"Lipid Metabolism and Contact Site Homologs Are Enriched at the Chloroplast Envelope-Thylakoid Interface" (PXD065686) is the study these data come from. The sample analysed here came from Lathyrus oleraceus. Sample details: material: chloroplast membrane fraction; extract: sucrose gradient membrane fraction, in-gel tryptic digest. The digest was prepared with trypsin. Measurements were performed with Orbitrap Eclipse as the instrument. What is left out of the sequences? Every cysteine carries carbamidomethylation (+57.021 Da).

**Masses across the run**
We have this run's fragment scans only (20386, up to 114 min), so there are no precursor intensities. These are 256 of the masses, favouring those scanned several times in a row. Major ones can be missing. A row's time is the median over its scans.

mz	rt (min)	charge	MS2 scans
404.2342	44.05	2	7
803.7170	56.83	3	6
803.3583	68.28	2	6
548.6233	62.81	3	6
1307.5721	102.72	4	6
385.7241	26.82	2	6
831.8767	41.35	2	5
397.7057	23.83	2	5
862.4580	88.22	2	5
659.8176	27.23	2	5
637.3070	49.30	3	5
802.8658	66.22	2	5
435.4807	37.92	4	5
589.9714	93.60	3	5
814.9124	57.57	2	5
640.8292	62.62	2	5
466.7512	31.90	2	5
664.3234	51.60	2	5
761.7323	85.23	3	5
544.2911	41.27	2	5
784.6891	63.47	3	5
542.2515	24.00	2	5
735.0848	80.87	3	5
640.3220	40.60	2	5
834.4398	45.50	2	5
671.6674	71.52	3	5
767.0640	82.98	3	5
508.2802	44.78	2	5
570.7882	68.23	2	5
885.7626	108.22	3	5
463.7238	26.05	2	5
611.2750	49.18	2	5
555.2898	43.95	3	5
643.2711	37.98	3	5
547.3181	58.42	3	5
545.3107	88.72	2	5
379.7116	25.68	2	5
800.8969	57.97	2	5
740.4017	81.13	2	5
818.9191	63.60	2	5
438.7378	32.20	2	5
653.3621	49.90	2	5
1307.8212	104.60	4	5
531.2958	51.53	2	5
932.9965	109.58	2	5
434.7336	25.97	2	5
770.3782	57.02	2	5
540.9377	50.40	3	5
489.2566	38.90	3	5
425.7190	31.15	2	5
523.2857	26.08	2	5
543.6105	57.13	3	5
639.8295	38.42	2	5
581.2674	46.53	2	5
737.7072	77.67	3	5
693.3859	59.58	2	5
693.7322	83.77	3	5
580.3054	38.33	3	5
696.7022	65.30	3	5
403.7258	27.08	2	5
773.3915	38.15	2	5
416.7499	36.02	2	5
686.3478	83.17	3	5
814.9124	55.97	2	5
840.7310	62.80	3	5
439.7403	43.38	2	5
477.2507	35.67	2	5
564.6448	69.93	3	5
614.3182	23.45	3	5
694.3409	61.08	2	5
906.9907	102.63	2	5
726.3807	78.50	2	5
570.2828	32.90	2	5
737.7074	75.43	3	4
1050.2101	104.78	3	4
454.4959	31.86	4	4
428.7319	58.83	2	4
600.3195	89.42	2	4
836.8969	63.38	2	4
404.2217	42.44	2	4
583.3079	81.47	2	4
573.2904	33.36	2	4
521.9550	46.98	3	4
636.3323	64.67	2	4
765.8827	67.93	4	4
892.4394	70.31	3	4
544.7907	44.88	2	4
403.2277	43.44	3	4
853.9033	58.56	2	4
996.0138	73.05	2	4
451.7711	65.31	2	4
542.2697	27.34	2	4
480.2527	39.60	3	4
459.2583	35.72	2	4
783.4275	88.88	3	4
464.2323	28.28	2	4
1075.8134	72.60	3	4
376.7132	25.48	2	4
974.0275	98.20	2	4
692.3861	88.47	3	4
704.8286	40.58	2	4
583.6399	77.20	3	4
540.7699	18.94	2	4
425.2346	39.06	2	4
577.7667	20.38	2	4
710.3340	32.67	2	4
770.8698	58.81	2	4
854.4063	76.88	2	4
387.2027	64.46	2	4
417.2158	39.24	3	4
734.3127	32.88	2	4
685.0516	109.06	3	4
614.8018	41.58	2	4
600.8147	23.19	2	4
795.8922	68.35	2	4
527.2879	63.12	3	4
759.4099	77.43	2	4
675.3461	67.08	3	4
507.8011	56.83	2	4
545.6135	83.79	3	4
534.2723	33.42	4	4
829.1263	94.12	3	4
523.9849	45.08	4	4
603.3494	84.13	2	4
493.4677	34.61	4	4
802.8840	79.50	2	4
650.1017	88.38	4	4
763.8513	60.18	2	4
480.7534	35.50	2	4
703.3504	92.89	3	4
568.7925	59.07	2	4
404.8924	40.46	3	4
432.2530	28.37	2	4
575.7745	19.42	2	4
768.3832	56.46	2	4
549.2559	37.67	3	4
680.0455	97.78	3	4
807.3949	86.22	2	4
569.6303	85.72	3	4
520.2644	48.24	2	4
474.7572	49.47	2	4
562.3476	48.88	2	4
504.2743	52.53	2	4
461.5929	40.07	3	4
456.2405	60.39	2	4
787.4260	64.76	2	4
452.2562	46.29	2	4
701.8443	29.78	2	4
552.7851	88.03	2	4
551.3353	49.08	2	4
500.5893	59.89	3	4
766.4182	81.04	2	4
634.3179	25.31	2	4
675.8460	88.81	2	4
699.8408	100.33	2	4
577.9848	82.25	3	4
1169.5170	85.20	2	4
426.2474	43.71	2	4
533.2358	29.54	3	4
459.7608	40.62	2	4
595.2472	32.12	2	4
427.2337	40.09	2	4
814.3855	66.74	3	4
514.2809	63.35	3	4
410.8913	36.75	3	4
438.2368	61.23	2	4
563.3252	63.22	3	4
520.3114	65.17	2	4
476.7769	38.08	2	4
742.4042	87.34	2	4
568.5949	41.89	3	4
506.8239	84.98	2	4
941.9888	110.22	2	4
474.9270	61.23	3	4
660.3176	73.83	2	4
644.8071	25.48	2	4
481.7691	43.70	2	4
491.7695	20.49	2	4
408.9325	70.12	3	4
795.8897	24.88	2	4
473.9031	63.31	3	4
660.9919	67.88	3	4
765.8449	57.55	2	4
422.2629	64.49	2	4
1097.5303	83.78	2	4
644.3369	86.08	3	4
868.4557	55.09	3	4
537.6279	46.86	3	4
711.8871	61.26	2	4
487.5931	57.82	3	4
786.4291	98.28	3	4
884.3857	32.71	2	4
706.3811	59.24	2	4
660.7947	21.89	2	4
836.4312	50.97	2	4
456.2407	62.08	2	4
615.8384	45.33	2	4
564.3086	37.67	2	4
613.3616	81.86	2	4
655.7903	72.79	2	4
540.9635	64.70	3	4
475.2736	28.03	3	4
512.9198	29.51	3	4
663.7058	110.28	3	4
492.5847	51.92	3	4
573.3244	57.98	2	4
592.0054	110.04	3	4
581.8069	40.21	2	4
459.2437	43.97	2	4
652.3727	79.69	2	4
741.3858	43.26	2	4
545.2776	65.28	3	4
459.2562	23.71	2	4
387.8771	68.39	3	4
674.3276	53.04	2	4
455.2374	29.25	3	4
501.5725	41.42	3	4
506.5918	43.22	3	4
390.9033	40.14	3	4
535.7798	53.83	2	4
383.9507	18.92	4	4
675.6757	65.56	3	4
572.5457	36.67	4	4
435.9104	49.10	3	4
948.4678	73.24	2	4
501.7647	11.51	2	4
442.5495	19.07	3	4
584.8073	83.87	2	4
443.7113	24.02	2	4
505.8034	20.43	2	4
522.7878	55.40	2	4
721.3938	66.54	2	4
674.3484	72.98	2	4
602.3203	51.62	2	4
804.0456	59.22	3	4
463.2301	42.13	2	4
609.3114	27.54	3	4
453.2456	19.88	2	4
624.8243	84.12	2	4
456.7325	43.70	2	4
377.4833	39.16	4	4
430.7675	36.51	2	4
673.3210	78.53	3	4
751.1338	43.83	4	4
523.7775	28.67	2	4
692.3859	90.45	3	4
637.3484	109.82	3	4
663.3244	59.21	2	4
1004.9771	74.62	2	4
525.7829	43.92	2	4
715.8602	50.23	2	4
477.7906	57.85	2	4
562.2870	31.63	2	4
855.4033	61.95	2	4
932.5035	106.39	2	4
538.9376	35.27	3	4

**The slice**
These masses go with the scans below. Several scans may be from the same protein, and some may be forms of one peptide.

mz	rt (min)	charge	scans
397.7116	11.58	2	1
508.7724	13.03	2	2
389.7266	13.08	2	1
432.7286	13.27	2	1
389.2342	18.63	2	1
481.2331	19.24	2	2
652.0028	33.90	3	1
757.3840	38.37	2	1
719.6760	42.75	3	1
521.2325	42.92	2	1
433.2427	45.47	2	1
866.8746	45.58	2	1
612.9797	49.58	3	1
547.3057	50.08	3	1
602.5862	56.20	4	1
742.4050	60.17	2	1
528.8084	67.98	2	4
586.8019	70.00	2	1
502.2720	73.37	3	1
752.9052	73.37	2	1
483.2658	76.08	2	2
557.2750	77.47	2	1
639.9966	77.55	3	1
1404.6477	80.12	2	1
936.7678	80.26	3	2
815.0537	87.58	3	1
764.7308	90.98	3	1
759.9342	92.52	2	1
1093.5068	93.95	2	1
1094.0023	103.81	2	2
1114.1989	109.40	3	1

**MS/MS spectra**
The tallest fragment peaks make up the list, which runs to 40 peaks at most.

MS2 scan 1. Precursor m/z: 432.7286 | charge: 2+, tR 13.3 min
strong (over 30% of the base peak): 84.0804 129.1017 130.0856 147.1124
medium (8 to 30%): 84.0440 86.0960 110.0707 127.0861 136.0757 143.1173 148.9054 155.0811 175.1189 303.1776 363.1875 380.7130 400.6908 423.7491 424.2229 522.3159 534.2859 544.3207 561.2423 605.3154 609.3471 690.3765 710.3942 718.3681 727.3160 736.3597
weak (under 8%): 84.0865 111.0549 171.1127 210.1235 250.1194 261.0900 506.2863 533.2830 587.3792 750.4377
Peak annotations:
y1 147.1124
y3 363.1875
y5 605.3154
y6 736.3597
y1-H2O 129.1017
y1-NH3 130.0856
parent-NH3++ 424.2229
imm(E-H2O) 84.0440
imm(K-NH3) 84.0804
imm(L/I) 86.0960
Call: KMELSEK (0.95)
From: Protein TIC 22, chloroplastic (TIC22, Q9ZST9)

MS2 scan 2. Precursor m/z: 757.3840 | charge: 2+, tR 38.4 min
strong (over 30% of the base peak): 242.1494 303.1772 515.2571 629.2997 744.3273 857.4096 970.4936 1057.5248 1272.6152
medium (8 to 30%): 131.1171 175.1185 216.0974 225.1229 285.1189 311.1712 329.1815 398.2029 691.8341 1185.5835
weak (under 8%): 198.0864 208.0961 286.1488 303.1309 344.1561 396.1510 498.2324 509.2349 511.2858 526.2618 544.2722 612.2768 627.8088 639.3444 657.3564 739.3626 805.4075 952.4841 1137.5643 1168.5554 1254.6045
Peak annotations:
y1 175.1185
y2 303.1772
y4 515.2571
y5 629.2997
y6 744.3273
y7 857.4096
y8 970.4936
y9 1057.5248
y10 1185.5835
y11 1272.6152
b2 242.1494
b3 329.1815
b5 544.2722
b6 657.3564
y2-NH3 286.1488
y4-NH3 498.2324
y5-NH3 612.2768
y8-H2O 952.4841
y10-NH3 1168.5554
y11-H2O 1254.6045
y11-H2O++ 627.8088
y12-H2O++ 691.8341
b2-NH3 225.1229
b3-H2O 311.1712
b5-H2O 526.2618
b6-H2O 639.3444
internal QS-H2O 198.0864
internal QS 216.0974
internal SQS-H2O 285.1189
internal SQS 303.1309
internal QSQ 344.1561
Call: LQSQSIIDNPDQR (0.99)
From: Canalicular multispecific organic anion transporter 1 (KIW84_013641, A0A9D5GY39)

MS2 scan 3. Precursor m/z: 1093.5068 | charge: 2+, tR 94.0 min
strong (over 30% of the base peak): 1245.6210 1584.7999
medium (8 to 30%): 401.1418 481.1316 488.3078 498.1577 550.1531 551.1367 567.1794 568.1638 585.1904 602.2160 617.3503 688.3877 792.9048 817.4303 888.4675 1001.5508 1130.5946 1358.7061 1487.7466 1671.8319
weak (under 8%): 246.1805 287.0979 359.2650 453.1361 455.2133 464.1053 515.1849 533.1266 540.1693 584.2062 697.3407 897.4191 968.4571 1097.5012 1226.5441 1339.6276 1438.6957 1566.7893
Peak annotations:
y2 246.1805
y3 359.2650
y4 488.3078
y5 617.3503
y6 688.3877
y7 817.4303
y8 888.4675
y9 1001.5508
y10 1130.5946
y11 1245.6210
y12 1358.7061
y13 1487.7466
y14 1584.7999
y14++ 792.9048
y15 1671.8319
b3 287.0979
b4 401.1418
b5 515.1849
b6 602.2160
y14-H2O 1566.7893
b5-NH3 498.1577
b6-H2O 584.2062
b6-NH3 585.1904
internal PELD 455.2133
internal PELDEL 697.3407
Call: NGDNNSPELDELAEAEELVK (0.99)
From: GDT1 family protein (KIW84_061298, A0A9D4W3E5)

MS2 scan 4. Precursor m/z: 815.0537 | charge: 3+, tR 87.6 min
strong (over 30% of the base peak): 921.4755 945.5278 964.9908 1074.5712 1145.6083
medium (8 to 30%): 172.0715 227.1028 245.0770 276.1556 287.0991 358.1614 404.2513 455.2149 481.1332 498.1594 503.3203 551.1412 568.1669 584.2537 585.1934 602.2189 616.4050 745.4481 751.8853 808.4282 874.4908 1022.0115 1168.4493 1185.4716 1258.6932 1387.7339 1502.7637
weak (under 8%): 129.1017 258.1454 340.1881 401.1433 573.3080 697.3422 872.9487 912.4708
Relative to scan 3, the neutral mass is about 257.14 Da heavier. The peaks in common include that scan's b3, b4 and b6. Shifted by that mass: that scan's y2 to 503.3203 (y4 here), y3 to 616.4050 (y5 here), y4 to 745.4481 (y6 here), y5 to 874.4908 (y7 here), y6 to 945.5278 (y8 here).
Peak annotations:
y2 276.1556
y3 404.2513
y4 503.3203
y5 616.4050
y6 745.4481
y7 874.4908
y8 945.5278
y9 1074.5712
y10 1145.6083
y10++ 573.3080
y11 1258.6932
y12 1387.7339
y13 1502.7637
y13++ 751.8853
y14++ 808.4282
y15++ 872.9487
y16++ 921.4755
y17++ 964.9908
y18++ 1022.0115
b2 172.0715
b3 287.0991
b4 401.1433
b6 602.2189
b11 1185.4716
y1-H2O 129.1017
y2-H2O 258.1454
y16-H2O++ 912.4708
b5-NH3 498.1594
b6-NH3 585.1934
b11-NH3 1168.4493
internal PE 227.1028
internal DE 245.0770
internal PEL 340.1881
internal ELD 358.1614
internal PELD 455.2149
internal PELDE 584.2537
internal PELDEL 697.3422
Call: NGDNNSPELDELAEAEELVKEK (0.99)
From: GDT1 family protein (KIW84_061298, A0A9D4W3E5)

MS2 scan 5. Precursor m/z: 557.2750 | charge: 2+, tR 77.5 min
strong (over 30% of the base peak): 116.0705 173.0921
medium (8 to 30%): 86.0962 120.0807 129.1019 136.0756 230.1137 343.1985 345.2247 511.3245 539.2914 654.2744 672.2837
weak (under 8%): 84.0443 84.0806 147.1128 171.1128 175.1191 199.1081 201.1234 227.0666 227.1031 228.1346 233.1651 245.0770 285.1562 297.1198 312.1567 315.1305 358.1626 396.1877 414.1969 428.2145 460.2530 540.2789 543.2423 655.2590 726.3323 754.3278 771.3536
Peak annotations:
y1 116.0705
y2 173.0921
y3 230.1137
y4 343.1985
b2 245.0770
b3 358.1626
b6 672.2837
b7 771.3536
b2-H2O 227.0666
b6-H2O 654.2744
b6-NH3 655.2590
b7-NH3 754.3278
internal AV 171.1128
internal LGG 228.1346
internal NAV 285.1562
internal ENA-H2O 297.1198
internal ENA 315.1305
internal ENAV 414.1969
internal IENA 428.2145
imm(E-H2O) 84.0443
imm(L/I) 86.0962
Call: EDIENAVLGGP (0.99)
From: Uncharacterized protein (KIW84_012493, A0A9D5BHW8)

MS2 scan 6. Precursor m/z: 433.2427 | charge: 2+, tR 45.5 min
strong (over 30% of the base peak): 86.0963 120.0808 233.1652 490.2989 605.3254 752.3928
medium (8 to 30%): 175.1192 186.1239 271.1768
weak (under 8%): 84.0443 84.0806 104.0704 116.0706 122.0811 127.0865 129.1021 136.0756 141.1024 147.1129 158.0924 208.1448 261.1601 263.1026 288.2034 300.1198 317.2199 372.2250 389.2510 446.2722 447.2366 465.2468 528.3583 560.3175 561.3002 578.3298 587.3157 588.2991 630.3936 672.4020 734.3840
Peak annotations:
y1 175.1192
y2 288.2034
y3 389.2510
y4 490.2989
y5 605.3254
y6 752.3928
b2 261.1601
y1-NH3 158.0924
y2-NH3 271.1768
y3-NH3 372.2250
y5-H2O 587.3157
y5-NH3 588.2991
y6-H2O 734.3840
a2 233.1652
internal FD 263.1026
imm(L/I) 86.0963
imm(F) 120.0808
Call: IFDTTLR (0.99)
From: 2-isopropylmalate synthase (KIW84_066511, A0A9D5ABN5)

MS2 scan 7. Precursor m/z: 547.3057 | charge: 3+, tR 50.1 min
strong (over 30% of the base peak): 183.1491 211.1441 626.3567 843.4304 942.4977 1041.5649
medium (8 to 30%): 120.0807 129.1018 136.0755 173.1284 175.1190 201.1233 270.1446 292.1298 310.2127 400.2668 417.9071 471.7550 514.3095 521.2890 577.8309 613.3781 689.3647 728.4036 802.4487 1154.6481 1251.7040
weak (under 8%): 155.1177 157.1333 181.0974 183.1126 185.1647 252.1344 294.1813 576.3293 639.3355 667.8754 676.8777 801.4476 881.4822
Peak annotations:
y1 175.1190
y3 400.2668
y4 514.3095
y5 613.3781
y6 728.4036
y7 843.4304
y8 942.4977
y8++ 471.7550
y9 1041.5649
y9++ 521.2890
y10 1154.6481
y10++ 577.8309
y11 1251.7040
y11++ 626.3567
y12++ 676.8777
b2 201.1233
y12-H2O++ 667.8754
b2-H2O 183.1126
b3-H2O 270.1446
a2 173.1284
internal PL-CO 183.1491
internal PL 211.1441
internal PLV 310.2127
internal PLVVDD 639.3355
Call: LSSTPLVVDDVNPKR (0.99)
From: Uncharacterized protein (KIW84_070139, A0A9D4ZU21)

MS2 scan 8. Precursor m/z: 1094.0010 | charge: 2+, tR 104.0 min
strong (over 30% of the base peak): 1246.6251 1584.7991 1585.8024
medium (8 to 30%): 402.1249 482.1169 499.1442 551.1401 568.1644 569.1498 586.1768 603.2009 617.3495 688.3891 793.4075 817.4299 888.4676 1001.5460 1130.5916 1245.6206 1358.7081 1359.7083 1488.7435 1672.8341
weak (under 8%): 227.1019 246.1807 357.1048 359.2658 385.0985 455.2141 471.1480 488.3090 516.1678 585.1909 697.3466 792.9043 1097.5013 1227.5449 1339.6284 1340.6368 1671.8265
Relative to scan 3, this peptide measures about 0.99 Da heavier. Shared peaks include that scan's y8, y9, y10, y11, y12, y14, y14++ and y15. Moved by the same mass: that scan's b4 to 402.1249, b5 to 516.1678, b6 to 603.2009.
Peak annotations:
y2 246.1807
y3 359.2658
y4 488.3090
y5 617.3495
y6 688.3891
y7 817.4299
y8 888.4676
y9 1001.5460
y10 1130.5916
y11 1245.6206
y12 1358.7081
y14 1584.7991
y14++ 792.9043
y15 1671.8265
b4 402.1249
b5 516.1678
b6 603.2009
b4-NH3 385.0985
b5-NH3 499.1442
b6-H2O 585.1909
b6-NH3 586.1768
internal PE 227.1019
internal PELD 455.2141
y11 iso1 1246.6251
y12 iso1 1359.7083
Call: N[Deamidated]GDNNSPELDELAEAEELVK (0.85); or NGDN[Deamidated]NSPELDELAEAEELVK (0.15)
Same sequence; the site is what is uncertain.
From: GDT1 family protein (KIW84_061298, A0A9D4W3E5)

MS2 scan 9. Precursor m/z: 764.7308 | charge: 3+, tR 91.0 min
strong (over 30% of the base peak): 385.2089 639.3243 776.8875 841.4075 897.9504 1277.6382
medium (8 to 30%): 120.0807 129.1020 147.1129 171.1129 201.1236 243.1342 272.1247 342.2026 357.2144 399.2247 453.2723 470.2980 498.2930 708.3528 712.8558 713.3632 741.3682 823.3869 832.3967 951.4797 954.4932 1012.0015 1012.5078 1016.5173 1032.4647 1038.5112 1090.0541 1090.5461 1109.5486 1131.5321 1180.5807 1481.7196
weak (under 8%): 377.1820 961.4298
Peak annotations:
y1 147.1129
y6 708.3528
y7 823.3869
y8 951.4797
y9 1038.5112
y10 1109.5486
y11 1180.5807
y12 1277.6382
y12++ 639.3243
y13++ 712.8558
y14 1481.7196
y14++ 741.3682
y15++ 776.8875
y16++ 841.4075
y17++ 897.9504
y18++ 954.4932
y19++ 1012.0015
y21++ 1090.0541
b2 171.1129
b4 385.2089
b5 498.2930
y1-H2O 129.1020
y16-H2O++ 832.3967
a4 357.2144
a5 470.2980
internal IE 243.1342
internal GVD 272.1247
internal DII 342.2026
imm(F) 120.0807
y13++ iso1 713.3632
y19++ iso1 1012.5078
y21++ iso1 1090.5461
Call: LGVDIIEAGFPAASKDDFEAVK (0.99)
From: 2-isopropylmalate synthase (KIW84_066511, A0A9D5ABN5)

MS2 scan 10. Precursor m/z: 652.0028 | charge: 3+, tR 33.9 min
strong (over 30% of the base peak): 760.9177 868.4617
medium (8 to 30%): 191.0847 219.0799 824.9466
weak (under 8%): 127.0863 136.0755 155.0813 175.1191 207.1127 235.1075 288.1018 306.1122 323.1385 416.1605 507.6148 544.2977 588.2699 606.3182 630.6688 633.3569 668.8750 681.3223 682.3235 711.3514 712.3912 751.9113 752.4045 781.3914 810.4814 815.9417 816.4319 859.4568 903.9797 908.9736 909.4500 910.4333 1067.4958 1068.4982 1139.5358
Peak annotations:
y1 175.1191
y7 810.4814
y11++ 633.3569
y12++ 668.8750
y13++ 712.3912
y14++ 760.9177
y15++ 824.9466
y16++ 868.4617
y17++ 903.9797
b2 219.0799
b3 306.1122
y14-H2O++ 751.9113
y14-NH3++ 752.4045
y15-H2O++ 815.9417
y15-NH3++ 816.4319
y16-H2O++ 859.4568
b2-CH4SO 155.0813
b3-H2O 288.1018
b4-H2O 416.1605
a2 191.0847
parent-CH4SO+++ 630.6688
Call: M[Oxidation]ASQPSANNARPPTVQIR (0.99)
From: Ras- protein RABD2a (KIW84_046334, A0A9D5AYG3)

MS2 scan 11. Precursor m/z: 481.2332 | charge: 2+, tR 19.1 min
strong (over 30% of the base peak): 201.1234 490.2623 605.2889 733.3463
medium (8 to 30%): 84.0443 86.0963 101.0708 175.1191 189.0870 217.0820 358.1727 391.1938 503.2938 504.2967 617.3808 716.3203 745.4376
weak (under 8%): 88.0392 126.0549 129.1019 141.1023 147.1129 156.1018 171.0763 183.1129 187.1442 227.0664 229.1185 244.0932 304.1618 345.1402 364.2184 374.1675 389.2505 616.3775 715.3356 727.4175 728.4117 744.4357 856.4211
Peak annotations:
y1 175.1191
y2 304.1618
y3 391.1938
y4 490.2623
y5 605.2889
y6 733.3463
b2 229.1185
y3-NH3 374.1675
y6-H2O 715.3356
y6-NH3 716.3203
y6-H2O++ 358.1727
a1 88.0392
a2 201.1234
internal QD 244.0932
imm(E-H2O) 84.0443
imm(L/I) 86.0963
imm(Q) 101.0708
Call: DIQDVSER (0.99)
From: GDT1 family protein (KIW84_061298, A0A9D4W3E5)
Another precursor seems to contribute: SEQLNTIR [z=2] - b2 217.0820, b3 345.1402, y3 389.2505, y4 503.2938, y5 616.3775, y6 744.4357

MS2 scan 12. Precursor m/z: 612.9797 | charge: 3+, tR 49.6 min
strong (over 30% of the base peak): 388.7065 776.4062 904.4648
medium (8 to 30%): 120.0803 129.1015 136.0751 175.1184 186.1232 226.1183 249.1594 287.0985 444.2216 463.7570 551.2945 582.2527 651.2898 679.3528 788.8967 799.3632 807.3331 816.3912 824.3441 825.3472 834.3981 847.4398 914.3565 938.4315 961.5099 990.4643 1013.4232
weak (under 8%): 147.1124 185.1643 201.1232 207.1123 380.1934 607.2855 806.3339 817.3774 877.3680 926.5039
Peak annotations:
y1 175.1184
y4 551.2945
y5 679.3528
y6 776.4062
y6++ 388.7065
y7 847.4398
y8 904.4648
b7 834.3981
y6-NH3++ 380.1934
y8-NH3++ 444.2216
b7-H2O 816.3912
b7-NH3 817.3774
internal PQ 226.1183
imm(Y) 136.0751
Call: EYKVEANVGAPQVNYR (0.90)
From: Elongation factor G, chloroplastic (KIW84_042149, A0A9D4XAI7)

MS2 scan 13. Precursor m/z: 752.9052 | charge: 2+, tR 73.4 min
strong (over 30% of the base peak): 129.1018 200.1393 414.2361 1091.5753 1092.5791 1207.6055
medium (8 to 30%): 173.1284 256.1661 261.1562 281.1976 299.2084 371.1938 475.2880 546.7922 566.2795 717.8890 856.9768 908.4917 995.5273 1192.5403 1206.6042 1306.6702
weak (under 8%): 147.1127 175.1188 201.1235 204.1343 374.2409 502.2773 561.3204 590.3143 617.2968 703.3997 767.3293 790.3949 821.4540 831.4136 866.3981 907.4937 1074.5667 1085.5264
Peak annotations:
y1 147.1127
y2 204.1343
y3 261.1562
y4 374.2409
y5 475.2880
y6 590.3143
y7 703.3997
y9 907.4937
y11 1091.5753
y12 1206.6042
b2 200.1393
b3 299.2084
b4 414.2361
y1-H2O 129.1018
b3-H2O 281.1976
internal PSGFLD 617.2968
Call: AKVDPSGFLDTLGGK (0.99)
From: Uncharacterized protein (KIW84_070139, A0A9D4ZU21)

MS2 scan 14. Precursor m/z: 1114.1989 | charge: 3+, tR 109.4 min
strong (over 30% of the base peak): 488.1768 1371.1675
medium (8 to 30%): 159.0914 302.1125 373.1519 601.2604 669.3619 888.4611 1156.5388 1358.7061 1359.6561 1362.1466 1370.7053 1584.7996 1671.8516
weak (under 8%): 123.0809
Peak annotations:
y8 888.4611
y12 1358.7061
y14 1584.7996
b3 373.1519
b4 488.1768
b5 601.2604
y26-NH3++ 1362.1466
internal WD 302.1125
imm(W) 159.0914
Call: DAWDLPSAAVKN[Deamidated]GDNNSPELDELAEAEELVK (0.30); or DAWDLPSAAVKNGDNNSPELDELAEAEELVK selected as M+1 (0.15); or DAWDLPSAAVKNGDN[Deamidated]NSPELDELAEAEELVK (0.05)
A deamidated peptide is hard to tell from a heavier isotope of the unmodified one.
From: GDT1 family protein (KIW84_061298, A0A9D4W3E5), if the peptide is right

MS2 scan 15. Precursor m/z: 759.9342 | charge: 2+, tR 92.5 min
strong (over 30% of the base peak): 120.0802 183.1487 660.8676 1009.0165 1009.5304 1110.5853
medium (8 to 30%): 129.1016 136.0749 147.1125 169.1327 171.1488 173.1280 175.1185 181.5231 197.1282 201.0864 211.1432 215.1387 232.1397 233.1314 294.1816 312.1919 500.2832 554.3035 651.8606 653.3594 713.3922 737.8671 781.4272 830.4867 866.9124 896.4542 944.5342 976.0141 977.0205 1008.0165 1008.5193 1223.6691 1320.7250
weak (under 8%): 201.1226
Peak annotations:
y1 147.1125
y4 554.3035
y6 781.4272
y7 896.4542
y8 1009.5304
y9 1110.5853
y10 1223.6691
y11 1320.7250
y11++ 660.8676
y1-H2O 129.1016
y11-H2O++ 651.8606
a2 171.1488
internal VP-CO 169.1327
internal PI-CO 183.1487
internal VP 197.1282
internal PI 211.1432
internal IT 215.1387
internal PIT-H2O 294.1816
internal PIT 312.1919
imm(Y) 136.0749
Call: VVPITLDQVYMLK (0.99)
From: Protein TIC 22, chloroplastic (TIC22, Q9ZST9)

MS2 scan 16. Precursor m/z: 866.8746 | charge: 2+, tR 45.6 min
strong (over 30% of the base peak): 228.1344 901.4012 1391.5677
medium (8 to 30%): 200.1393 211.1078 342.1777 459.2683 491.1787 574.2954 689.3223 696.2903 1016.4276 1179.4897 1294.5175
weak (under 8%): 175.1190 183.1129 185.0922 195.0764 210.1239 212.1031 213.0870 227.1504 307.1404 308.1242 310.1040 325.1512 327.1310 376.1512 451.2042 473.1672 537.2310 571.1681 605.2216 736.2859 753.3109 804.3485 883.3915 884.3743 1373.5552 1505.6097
Peak annotations:
y1 175.1190
y4 459.2683
y5 574.2954
y6 689.3223
y7 804.3485
y8 901.4012
y8++ 451.2042
y9 1016.4276
y10 1179.4897
y11 1294.5175
y12 1391.5677
y12++ 696.2903
y13 1505.6097
y13++ 753.3109
b2 228.1344
b3 342.1777
y8-H2O 883.3915
y8-NH3 884.3743
y12-H2O 1373.5552
b2-H2O 210.1239
b2-NH3 211.1078
b3-NH3 325.1512
b5-NH3 537.2310
a2 200.1393
internal PD-CO 185.0922
internal NP 212.1031
internal PD 213.0870
internal NPD 327.1310
internal PDY 376.1512
internal PDYD 491.1787
Call: NLNPDYDPDDDNAVR (0.99)
From: Uncharacterized protein (KIW84_015098, A0A9D5H0A1)

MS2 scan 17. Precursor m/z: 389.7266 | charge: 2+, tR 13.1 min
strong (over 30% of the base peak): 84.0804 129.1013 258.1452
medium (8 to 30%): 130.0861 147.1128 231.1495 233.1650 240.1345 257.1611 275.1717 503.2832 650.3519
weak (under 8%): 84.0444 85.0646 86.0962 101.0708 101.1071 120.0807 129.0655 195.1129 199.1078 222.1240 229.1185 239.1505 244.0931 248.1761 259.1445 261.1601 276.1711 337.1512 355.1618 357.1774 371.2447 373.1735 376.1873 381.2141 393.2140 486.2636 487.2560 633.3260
Peak annotations:
y1 147.1128
y6 650.3519
y1-H2O 129.1013
y1-NH3 130.0861
y2-H2O 276.1711
y6-NH3 633.3260
b4-NH3++ 199.1078
a1 101.1071
parent-NH3++ 381.2141
imm(K-NH3) 84.0804
imm(L/I) 86.0962
imm(F) 120.0807
Call: KGN[Deamidated]LAFK (0.40); or KFGAVEK (0.15)
Different peptides fit this precursor.
From: Membralin (KIW84_015849, A0A9D5BRX2), if the peptide is right

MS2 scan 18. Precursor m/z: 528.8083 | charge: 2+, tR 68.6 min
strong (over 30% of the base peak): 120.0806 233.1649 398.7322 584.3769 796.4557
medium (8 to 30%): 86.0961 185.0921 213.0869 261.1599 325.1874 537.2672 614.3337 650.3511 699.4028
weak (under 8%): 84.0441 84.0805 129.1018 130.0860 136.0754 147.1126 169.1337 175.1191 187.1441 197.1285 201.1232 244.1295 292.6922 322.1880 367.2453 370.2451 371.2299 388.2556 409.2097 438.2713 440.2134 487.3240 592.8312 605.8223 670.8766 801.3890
Peak annotations:
y1 147.1126
y3 388.2556
y4 487.3240
y5 584.3769
y5++ 292.6922
y6 699.4028
y7 796.4557
y7++ 398.7322
b2 261.1599
y1-H2O 129.1018
y1-NH3 130.0860
y3-H2O 370.2451
y3-NH3 371.2299
a2 233.1649
internal PV-CO 169.1337
internal PD-CO 185.0921
internal PV 197.1285
internal PD 213.0869
internal PVQ 325.1874
internal PDPV 409.2097
internal PVQI 438.2713
internal DPVQ 440.2134
internal PDPVQ 537.2672
internal PDPVQI 650.3511
imm(Q-NH3) 84.0441
imm(K-NH3) 84.0805
imm(L/I) 86.0961
imm(F) 120.0806
Call: FLPDPVQIK (0.99)
From: Protein TIC 22, chloroplastic (TIC22, Q9ZST9)

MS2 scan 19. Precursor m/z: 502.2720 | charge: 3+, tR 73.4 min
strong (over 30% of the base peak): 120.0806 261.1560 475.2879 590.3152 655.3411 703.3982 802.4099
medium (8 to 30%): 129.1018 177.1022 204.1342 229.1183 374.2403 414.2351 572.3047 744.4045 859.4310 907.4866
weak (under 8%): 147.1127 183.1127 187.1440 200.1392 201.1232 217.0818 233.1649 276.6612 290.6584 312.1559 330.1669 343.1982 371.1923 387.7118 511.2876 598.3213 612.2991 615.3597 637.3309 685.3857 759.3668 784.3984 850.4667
Same neutral mass as scan 13, at another charge and at about the same time. Shared peaks include that scan's y1, y2, y3, y4, y5, y6, y7 and y9.
Peak annotations:
y1 147.1127
y2 204.1342
y3 261.1560
y4 374.2403
y5 475.2879
y6 590.3152
y7 703.3982
y8 850.4667
y9 907.4866
b2 200.1392
b4 414.2351
b5 511.2876
b6 598.3213
b7 655.3411
b8 802.4099
y1-H2O 129.1018
y6-H2O 572.3047
y7-H2O 685.3857
y7-H2O++ 343.1982
b2-NH3 183.1127
b6-H2O++ 290.6584
b7-H2O 637.3309
b8-H2O 784.3984
internal LD-CO 201.1232
internal DT 217.0818
internal LD 229.1183
internal VDP 312.1559
internal LDT 330.1669
imm(F) 120.0806
Call: AKVDPSGFLDTLGGK (0.99)
From: Uncharacterized protein (KIW84_070139, A0A9D4ZU21)

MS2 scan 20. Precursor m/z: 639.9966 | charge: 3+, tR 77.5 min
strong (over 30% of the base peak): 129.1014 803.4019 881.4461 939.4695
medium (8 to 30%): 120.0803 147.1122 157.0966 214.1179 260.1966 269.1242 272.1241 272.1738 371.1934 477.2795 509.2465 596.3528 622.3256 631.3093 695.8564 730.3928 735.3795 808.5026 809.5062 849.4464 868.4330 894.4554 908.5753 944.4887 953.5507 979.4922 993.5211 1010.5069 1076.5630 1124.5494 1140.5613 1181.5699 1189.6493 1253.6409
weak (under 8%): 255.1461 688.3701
Peak annotations:
y1 147.1122
y2 260.1966
y8 894.4554
y9 993.5211
y10 1140.5613
y11 1253.6409
y12++ 695.8564
y14++ 803.4019
y16++ 881.4461
b2 157.0966
b3 214.1179
y10-CH4SO 1076.5630
y11-CH4SO 1189.6493
y16-CH4SO++ 849.4464
a2 129.1014
imm(F) 120.0803
Call: GVGVSQHIM[Oxidation]VGSFEDVLK (0.99)
From: Protein TIC 22, chloroplastic (TIC22, Q9ZST9)

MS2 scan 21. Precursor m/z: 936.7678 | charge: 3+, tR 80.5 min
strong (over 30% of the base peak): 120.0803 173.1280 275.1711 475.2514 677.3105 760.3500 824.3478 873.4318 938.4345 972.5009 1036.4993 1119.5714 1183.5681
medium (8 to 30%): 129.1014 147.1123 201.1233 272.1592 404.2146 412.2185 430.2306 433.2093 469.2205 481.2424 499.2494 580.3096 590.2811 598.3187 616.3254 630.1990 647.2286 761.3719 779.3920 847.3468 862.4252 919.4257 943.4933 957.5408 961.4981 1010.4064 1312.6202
Peak annotations:
y1 147.1123
y3 275.1711
y4 404.2146
y5 475.2514
y6 590.2811
y7 677.3105
y8 824.3478
y9++ 469.2205
y10 1036.4993
y11 1183.5681
y12 1312.6202
b2 201.1233
b3 272.1592
b5 430.2306
b7 616.3254
b8 779.3920
y1-H2O 129.1014
y8-CH4SO 760.3500
y9-CH4SO 873.4318
y9-H2O 919.4257
y10-CH4SO 972.5009
y11-CH4SO 1119.5714
b5-H2O 412.2185
b6-H2O 499.2494
b7-H2O 598.3187
b9-H2O 862.4252
b10-H2O 961.4981
a2 173.1280
imm(F) 120.0803
Call: SLAGTSVYTVSNSDNEFVLM[Oxidation]SDAEGAK (0.99)
From: Protein TIC 22, chloroplastic (TIC22, Q9ZST9)

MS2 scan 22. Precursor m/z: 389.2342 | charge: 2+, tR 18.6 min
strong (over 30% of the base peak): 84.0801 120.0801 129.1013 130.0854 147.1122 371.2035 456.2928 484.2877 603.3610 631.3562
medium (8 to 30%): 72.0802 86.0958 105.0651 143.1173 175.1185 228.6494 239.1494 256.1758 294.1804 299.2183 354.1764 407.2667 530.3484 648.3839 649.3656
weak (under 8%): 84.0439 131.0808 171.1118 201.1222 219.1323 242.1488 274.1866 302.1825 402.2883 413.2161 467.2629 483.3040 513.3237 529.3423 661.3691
Peak annotations:
y1 147.1122
y2 294.1804
y6 649.3656
b5 484.2877
b6 631.3562
y1-H2O 129.1013
y1-NH3 130.0854
b5-NH3 467.2629
a5 456.2928
a6 603.3610
imm(K-NH3) 84.0801
imm(L/I) 86.0958
imm(F) 120.0801
Call: KGNLAFK (0.30)
From: Membralin (KIW84_015849, A0A9D5BRX2), if the peptide is right

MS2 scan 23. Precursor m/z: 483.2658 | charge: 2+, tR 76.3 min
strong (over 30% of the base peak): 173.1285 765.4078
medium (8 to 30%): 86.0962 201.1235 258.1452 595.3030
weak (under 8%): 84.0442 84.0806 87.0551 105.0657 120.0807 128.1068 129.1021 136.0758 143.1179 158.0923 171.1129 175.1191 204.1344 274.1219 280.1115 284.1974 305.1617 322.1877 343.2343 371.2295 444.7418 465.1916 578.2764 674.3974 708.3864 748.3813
Peak annotations:
y1 175.1191
y2 322.1877
y4 595.3030
y5 708.3864
y6 765.4078
b2 201.1235
b3 258.1452
b4 371.2295
y1-NH3 158.0923
y2-NH3 305.1617
y3-NH3 465.1916
y4-NH3 578.2764
y6-NH3 748.3813
a2 173.1285
a4 343.2343
internal IG-CO 143.1179
internal IG 171.1129
internal LC 274.1219
internal IGL 284.1974
imm(L/I) 86.0962
imm(F) 120.0807
Call: SIGLLCFR (0.99)
From: Protein TIC 22, chloroplastic (TIC22, Q9ZST9)

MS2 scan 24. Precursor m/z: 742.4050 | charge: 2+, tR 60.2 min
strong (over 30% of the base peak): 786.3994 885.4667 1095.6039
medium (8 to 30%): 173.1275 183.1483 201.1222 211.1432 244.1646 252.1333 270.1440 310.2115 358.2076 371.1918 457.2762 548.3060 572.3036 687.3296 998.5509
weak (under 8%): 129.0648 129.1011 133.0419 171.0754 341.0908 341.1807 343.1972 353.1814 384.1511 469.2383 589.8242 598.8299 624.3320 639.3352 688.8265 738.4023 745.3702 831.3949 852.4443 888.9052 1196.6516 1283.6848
Against scan 7, this peptide measures about 156.10 Da lighter. Shared peaks include that scan's b2. Moved by the same mass: that scan's y3 to 244.1646 (y2 here), y4 to 358.2076 (y3 here), y5 to 457.2762 (y4 here), y6 to 572.3036 (y5 here), y7 to 687.3296 (y6 here).
Peak annotations:
y2 244.1646
y3 358.2076
y4 457.2762
y5 572.3036
y6 687.3296
y7 786.3994
y8 885.4667
y9 998.5509
y10 1095.6039
y10++ 548.3060
y11 1196.6516
y11++ 598.8299
y12 1283.6848
b2 201.1222
y1-H2O 129.1011
y3-NH3 341.1807
y11-H2O++ 589.8242
b3-H2O 270.1440
b4-H2O 371.1918
a2 173.1275
internal PL-CO 183.1483
internal PL 211.1432
internal PLV 310.2115
internal PLVVDD 639.3352
Call: LSSTPLVVDDVNPK (0.99)
From: Uncharacterized protein (KIW84_070139, A0A9D4ZU21)

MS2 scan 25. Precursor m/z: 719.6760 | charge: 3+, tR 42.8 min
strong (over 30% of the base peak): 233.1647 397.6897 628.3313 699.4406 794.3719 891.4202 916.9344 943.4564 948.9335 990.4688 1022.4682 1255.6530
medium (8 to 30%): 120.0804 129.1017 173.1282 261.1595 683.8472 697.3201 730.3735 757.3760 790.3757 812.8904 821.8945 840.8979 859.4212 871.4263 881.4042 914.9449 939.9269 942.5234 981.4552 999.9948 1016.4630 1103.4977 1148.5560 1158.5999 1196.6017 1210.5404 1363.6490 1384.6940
Peak annotations:
y7 697.3201
y8 794.3719
y8++ 397.6897
y9 881.4042
y15++ 790.3757
y16++ 840.8979
y17++ 891.4202
y18++ 948.9335
y19++ 1022.4682
b2 261.1595
b10 1148.5560
b12 1363.6490
y1-H2O 129.1017
y8-CH4SO 730.3735
y17-CH4SO++ 859.4212
y18-CH4SO++ 916.9344
y18-H2O++ 939.9269
y19-CH4SO++ 990.4688
a2 233.1647
imm(F) 120.0804
Call: IFDTTLRDGEQSPGASM[Oxidation]TSK (0.90)
From: 2-isopropylmalate synthase (KIW84_066511, A0A9D5ABN5)

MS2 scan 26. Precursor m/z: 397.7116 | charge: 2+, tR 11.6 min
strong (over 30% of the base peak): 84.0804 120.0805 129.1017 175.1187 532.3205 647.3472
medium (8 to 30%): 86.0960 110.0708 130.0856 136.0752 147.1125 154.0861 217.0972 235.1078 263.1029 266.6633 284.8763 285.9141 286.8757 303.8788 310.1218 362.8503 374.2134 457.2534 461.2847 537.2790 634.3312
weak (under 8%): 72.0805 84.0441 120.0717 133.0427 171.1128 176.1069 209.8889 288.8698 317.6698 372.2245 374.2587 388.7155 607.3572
Peak annotations:
y1 175.1187
y4 461.2847
y5 532.3205
y5++ 266.6633
y6 647.3472
b2 263.1029
a2 235.1078
imm(K-NH3) 84.0804
imm(F) 120.0805
Call: FDASAKR (0.90)
From: Uncharacterized protein (KIW84_070139, A0A9D4ZU21)

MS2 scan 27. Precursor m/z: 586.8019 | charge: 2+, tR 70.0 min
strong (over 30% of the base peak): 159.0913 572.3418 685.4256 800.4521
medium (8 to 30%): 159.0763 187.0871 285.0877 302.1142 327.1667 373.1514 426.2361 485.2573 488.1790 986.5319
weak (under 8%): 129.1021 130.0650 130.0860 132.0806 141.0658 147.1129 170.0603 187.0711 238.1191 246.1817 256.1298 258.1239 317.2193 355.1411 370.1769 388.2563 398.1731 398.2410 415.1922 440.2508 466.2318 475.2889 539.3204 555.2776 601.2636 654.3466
Peak annotations:
y1 147.1129
y2 246.1817
y3 317.2193
y4 388.2563
y5 475.2889
y6 572.3418
y7 685.4256
y8 800.4521
y9 986.5319
b2 187.0711
b3 373.1514
b4 488.1790
b5 601.2636
y1-H2O 129.1021
y1-NH3 130.0860
y9-NH3++ 485.2573
b3-H2O 355.1411
a2 159.0763
internal PSA-H2O 238.1191
internal PSA 256.1298
internal AW 258.1239
internal WD 302.1142
internal PSAA 327.1667
internal PSAAV 426.2361
imm(W) 159.0913
Call: DAWDLPSAAVK (0.99)
From: GDT1 family protein (KIW84_061298, A0A9D4W3E5)

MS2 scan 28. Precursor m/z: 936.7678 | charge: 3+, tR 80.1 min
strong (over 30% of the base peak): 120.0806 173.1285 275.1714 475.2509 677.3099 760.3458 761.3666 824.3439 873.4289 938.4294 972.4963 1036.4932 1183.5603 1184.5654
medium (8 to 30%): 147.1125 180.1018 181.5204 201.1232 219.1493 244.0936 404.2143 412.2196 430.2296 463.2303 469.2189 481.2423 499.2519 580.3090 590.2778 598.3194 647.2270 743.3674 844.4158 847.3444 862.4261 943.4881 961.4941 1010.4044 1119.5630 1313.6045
The same precursor as scan 21 and at about the same time. The peaks in common include scan 21's y4, y5, y6, y7, y8, y9++, y10 and y11.
Peak annotations:
y1 147.1125
y3 275.1714
y4 404.2143
y5 475.2509
y6 590.2778
y7 677.3099
y8 824.3439
y9++ 469.2189
y10 1036.4932
y11 1183.5603
b2 201.1232
b5 430.2296
y8-CH4SO 760.3458
y9-CH4SO 873.4289
y10-CH4SO 972.4963
y11-CH4SO 1119.5630
b5-H2O 412.2196
b6-H2O 499.2519
b7-H2O 598.3194
b9-H2O 862.4261
b10-H2O 961.4941
a2 173.1285
internal NE 244.0936
imm(F) 120.0806
y11 iso1 1184.5654
Call: SLAGTSVYTVSNSDNEFVLM[Oxidation]SDAEGAK (0.90)
From: Protein TIC 22, chloroplastic (TIC22, Q9ZST9)

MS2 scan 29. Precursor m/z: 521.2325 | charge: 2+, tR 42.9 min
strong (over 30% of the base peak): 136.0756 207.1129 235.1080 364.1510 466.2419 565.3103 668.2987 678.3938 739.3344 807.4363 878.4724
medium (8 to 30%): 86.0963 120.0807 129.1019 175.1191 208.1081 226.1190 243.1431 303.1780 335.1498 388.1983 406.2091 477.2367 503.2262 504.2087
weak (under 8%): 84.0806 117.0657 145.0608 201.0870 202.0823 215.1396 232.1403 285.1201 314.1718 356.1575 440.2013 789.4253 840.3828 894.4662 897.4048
Peak annotations:
y1 175.1191
y2 335.1498
y4 668.2987
y5 739.3344
y6 840.3828
y7 897.4048
b2 145.0608
b3 202.0823
y7-H2O++ 440.2013
b4-H2O 285.1201
b5-H2O 356.1575
b6-H2O 503.2262
a2 117.0657
imm(F) 120.0807
Call: SGGTAFWCR (0.99)
From: Uncharacterized protein (KIW84_070139, A0A9D4ZU21)

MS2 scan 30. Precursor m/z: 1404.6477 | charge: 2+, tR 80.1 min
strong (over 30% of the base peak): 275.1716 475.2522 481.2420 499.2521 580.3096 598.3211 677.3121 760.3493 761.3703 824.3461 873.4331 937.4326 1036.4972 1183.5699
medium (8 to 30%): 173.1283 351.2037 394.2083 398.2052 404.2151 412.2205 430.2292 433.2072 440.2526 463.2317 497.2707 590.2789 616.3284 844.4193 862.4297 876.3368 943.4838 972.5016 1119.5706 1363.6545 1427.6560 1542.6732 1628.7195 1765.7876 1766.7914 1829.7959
Same neutral mass as scan 21, in a different charge state and at about the same time. Recurring here: scan 21's y3, y4, y5, y6, y7, y8, y10 and y11.
Peak annotations:
y3 275.1716
y4 404.2151
y5 475.2522
y6 590.2789
y7 677.3121
y8 824.3461
y9 937.4326
y10 1036.4972
y11 1183.5699
y15 1628.7195
y17 1829.7959
b5 430.2292
b7 616.3284
y8-CH4SO 760.3493
y9-CH4SO 873.4331
y10-CH4SO 972.5016
y11-CH4SO 1119.5706
y17-CH4SO 1765.7876
b5-H2O 412.2205
b6-H2O 499.2521
b7-H2O 598.3211
b9-H2O 862.4297
a2 173.1283
y17-CH4SO iso1 1766.7914
Call: SLAGTSVYTVSNSDNEFVLM[Oxidation]SDAEGAK (0.99)
From: Protein TIC 22, chloroplastic (TIC22, Q9ZST9)

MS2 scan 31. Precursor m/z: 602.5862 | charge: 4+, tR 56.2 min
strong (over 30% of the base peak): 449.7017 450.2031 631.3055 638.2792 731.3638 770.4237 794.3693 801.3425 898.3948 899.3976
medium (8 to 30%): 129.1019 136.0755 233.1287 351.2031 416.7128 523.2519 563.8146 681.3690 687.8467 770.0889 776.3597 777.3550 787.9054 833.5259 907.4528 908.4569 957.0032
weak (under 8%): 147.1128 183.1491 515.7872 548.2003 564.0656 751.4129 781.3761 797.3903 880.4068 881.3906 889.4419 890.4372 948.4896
Peak annotations:
y1 147.1128
y7++ 416.7128
y11++ 631.3055
y12++ 687.8467
y13++ 731.3638
y14++ 787.9054
y17++ 957.0032
y21+++ 770.0889
b8 833.5259
y17-NH3++ 948.4896
a2 129.1019
y21+++ iso1 770.4237
Call: VGPLKPLQISLGEKDDREPSTK (0.90)
From: Uncharacterized protein (KIW84_070139, A0A9D4ZU21)

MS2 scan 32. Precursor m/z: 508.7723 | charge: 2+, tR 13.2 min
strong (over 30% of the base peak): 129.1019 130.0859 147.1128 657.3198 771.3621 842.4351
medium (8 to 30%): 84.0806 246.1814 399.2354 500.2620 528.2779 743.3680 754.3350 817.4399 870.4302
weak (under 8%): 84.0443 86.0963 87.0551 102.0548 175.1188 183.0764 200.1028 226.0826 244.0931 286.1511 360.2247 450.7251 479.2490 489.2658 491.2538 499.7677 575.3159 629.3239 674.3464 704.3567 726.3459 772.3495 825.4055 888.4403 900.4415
Peak annotations:
y1 147.1128
y2 246.1814
y3 360.2247
y4 489.2658
b2 286.1511
b3 399.2354
b4 528.2779
b5 657.3198
b6 771.3621
b7 870.4302
y1-H2O 129.1019
y1-NH3 130.0859
b6-NH3 754.3350
a5 629.3239
a6 743.3680
a7 842.4351
parent-H2O++ 499.7677
parent-NH3++ 500.2620
internal EN-H2O 226.0826
internal EN 244.0931
imm(E-H2O) 84.0443
imm(K-NH3) 84.0806
imm(L/I) 86.0963
imm(N) 87.0551
imm(E) 102.0548
Call: RELEENVK (0.99)
From: Uncharacterized protein (KIW84_070139, A0A9D4ZU21)

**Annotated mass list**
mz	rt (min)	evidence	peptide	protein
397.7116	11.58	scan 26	FDASAKR	Uncharacterized protein (A0A9D4ZU21)
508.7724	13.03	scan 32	RELEENVK	Uncharacterized protein (A0A9D4ZU21)
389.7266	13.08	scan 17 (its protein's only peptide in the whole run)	KGN[Deamidated]LAFK (only a guess)	Membralin (A0A9D5BRX2), if the peptide is right (rests on one peptide)
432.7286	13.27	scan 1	KMELSEK	TIC22
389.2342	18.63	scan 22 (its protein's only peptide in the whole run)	KGNLAFK (only a guess)	Membralin (A0A9D5BRX2), if the peptide is right (rests on one peptide)
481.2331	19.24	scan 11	DIQDVSER	GDT1 family protein (A0A9D4W3E5)
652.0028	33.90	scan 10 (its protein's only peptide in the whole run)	M[Oxidation]ASQPSANNARPPTVQIR	Ras- protein RABD2a (A0A9D5AYG3) (rests on one peptide)
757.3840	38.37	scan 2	LQSQSIIDNPDQR	Canalicular multispecific organic anion transporter 1 (A0A9D5GY39)
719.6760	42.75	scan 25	IFDTTLRDGEQSPGASM[Oxidation]TSK	2-isopropylmalate synthase (A0A9D5ABN5)
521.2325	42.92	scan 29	SGGTAFWCR	Uncharacterized protein (A0A9D4ZU21)
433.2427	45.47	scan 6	IFDTTLR	2-isopropylmalate synthase (A0A9D5ABN5)
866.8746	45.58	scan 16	NLNPDYDPDDDNAVR	Uncharacterized protein (A0A9D5H0A1)
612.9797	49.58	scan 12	EYKVEANVGAPQVNYR	Elongation factor G, chloroplastic (A0A9D4XAI7)
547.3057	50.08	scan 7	LSSTPLVVDDVNPKR	Uncharacterized protein (A0A9D4ZU21)
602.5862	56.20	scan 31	VGPLKPLQISLGEKDDREPSTK	Uncharacterized protein (A0A9D4ZU21)
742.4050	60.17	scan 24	LSSTPLVVDDVNPK	Uncharacterized protein (A0A9D4ZU21)
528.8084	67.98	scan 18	FLPDPVQIK	TIC22
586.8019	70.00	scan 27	DAWDLPSAAVK	GDT1 family protein (A0A9D4W3E5)
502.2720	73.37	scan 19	AKVDPSGFLDTLGGK	Uncharacterized protein (A0A9D4ZU21)
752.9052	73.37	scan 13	AKVDPSGFLDTLGGK	Uncharacterized protein (A0A9D4ZU21)
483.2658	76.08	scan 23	SIGLLCFR	TIC22
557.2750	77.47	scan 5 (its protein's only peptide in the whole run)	EDIENAVLGGP	Uncharacterized protein (A0A9D5BHW8) (rests on one peptide)
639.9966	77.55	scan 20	GVGVSQHIM[Oxidation]VGSFEDVLK	TIC22
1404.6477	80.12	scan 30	SLAGTSVYTVSNSDNEFVLM[Oxidation]SDAEGAK	TIC22
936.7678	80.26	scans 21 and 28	SLAGTSVYTVSNSDNEFVLM[Oxidation]SDAEGAK	TIC22
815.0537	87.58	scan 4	NGDNNSPELDELAEAEELVKEK	GDT1 family protein (A0A9D4W3E5)
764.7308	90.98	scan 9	LGVDIIEAGFPAASKDDFEAVK	2-isopropylmalate synthase (A0A9D5ABN5)
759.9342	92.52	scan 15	VVPITLDQVYMLK	TIC22
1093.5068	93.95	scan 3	NGDNNSPELDELAEAEELVK	GDT1 family protein (A0A9D4W3E5)
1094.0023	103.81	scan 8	N[Deamidated]GDNNSPELDELAEAEELVK (site uncertain)	GDT1 family protein (A0A9D4W3E5)
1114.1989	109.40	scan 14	DAWDLPSAAVKN[Deamidated]GDNNSPELDELAEAEELVK (only a guess)	GDT1 family protein (A0A9D4W3E5), if the peptide is right

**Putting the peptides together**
- Scans 1, 15, 18, 20, 21, 23, 28 and 30: 6 peptides of Protein TIC 22, chloroplastic (TIC22, Q9ZST9). These scans cover residues 61-95, 119-131, 139-147 and 203-227 of its 252 residues.
- Scans 3, 4, 8, 11 and 27: 4 peptides of GDT1 family protein (KIW84_061298, A0A9D4W3E5). These scans cover residues 120-127 and 268-300 of its 395 residues. Scan 14 may belong here too.
- Scans 6, 9 and 25: 3 peptides of 2-isopropylmalate synthase (KIW84_066511, A0A9D5ABN5). These scans cover residues 81-100 and 112-133 of its 620 residues.
- Scans 7, 13, 19, 24, 26, 29, 31 and 32: 7 peptides of Uncharacterized protein (KIW84_070139, A0A9D4ZU21). These scans cover residues 63-84, 110-124, 155-161, 198-219 and 239-247 of its 253 residues.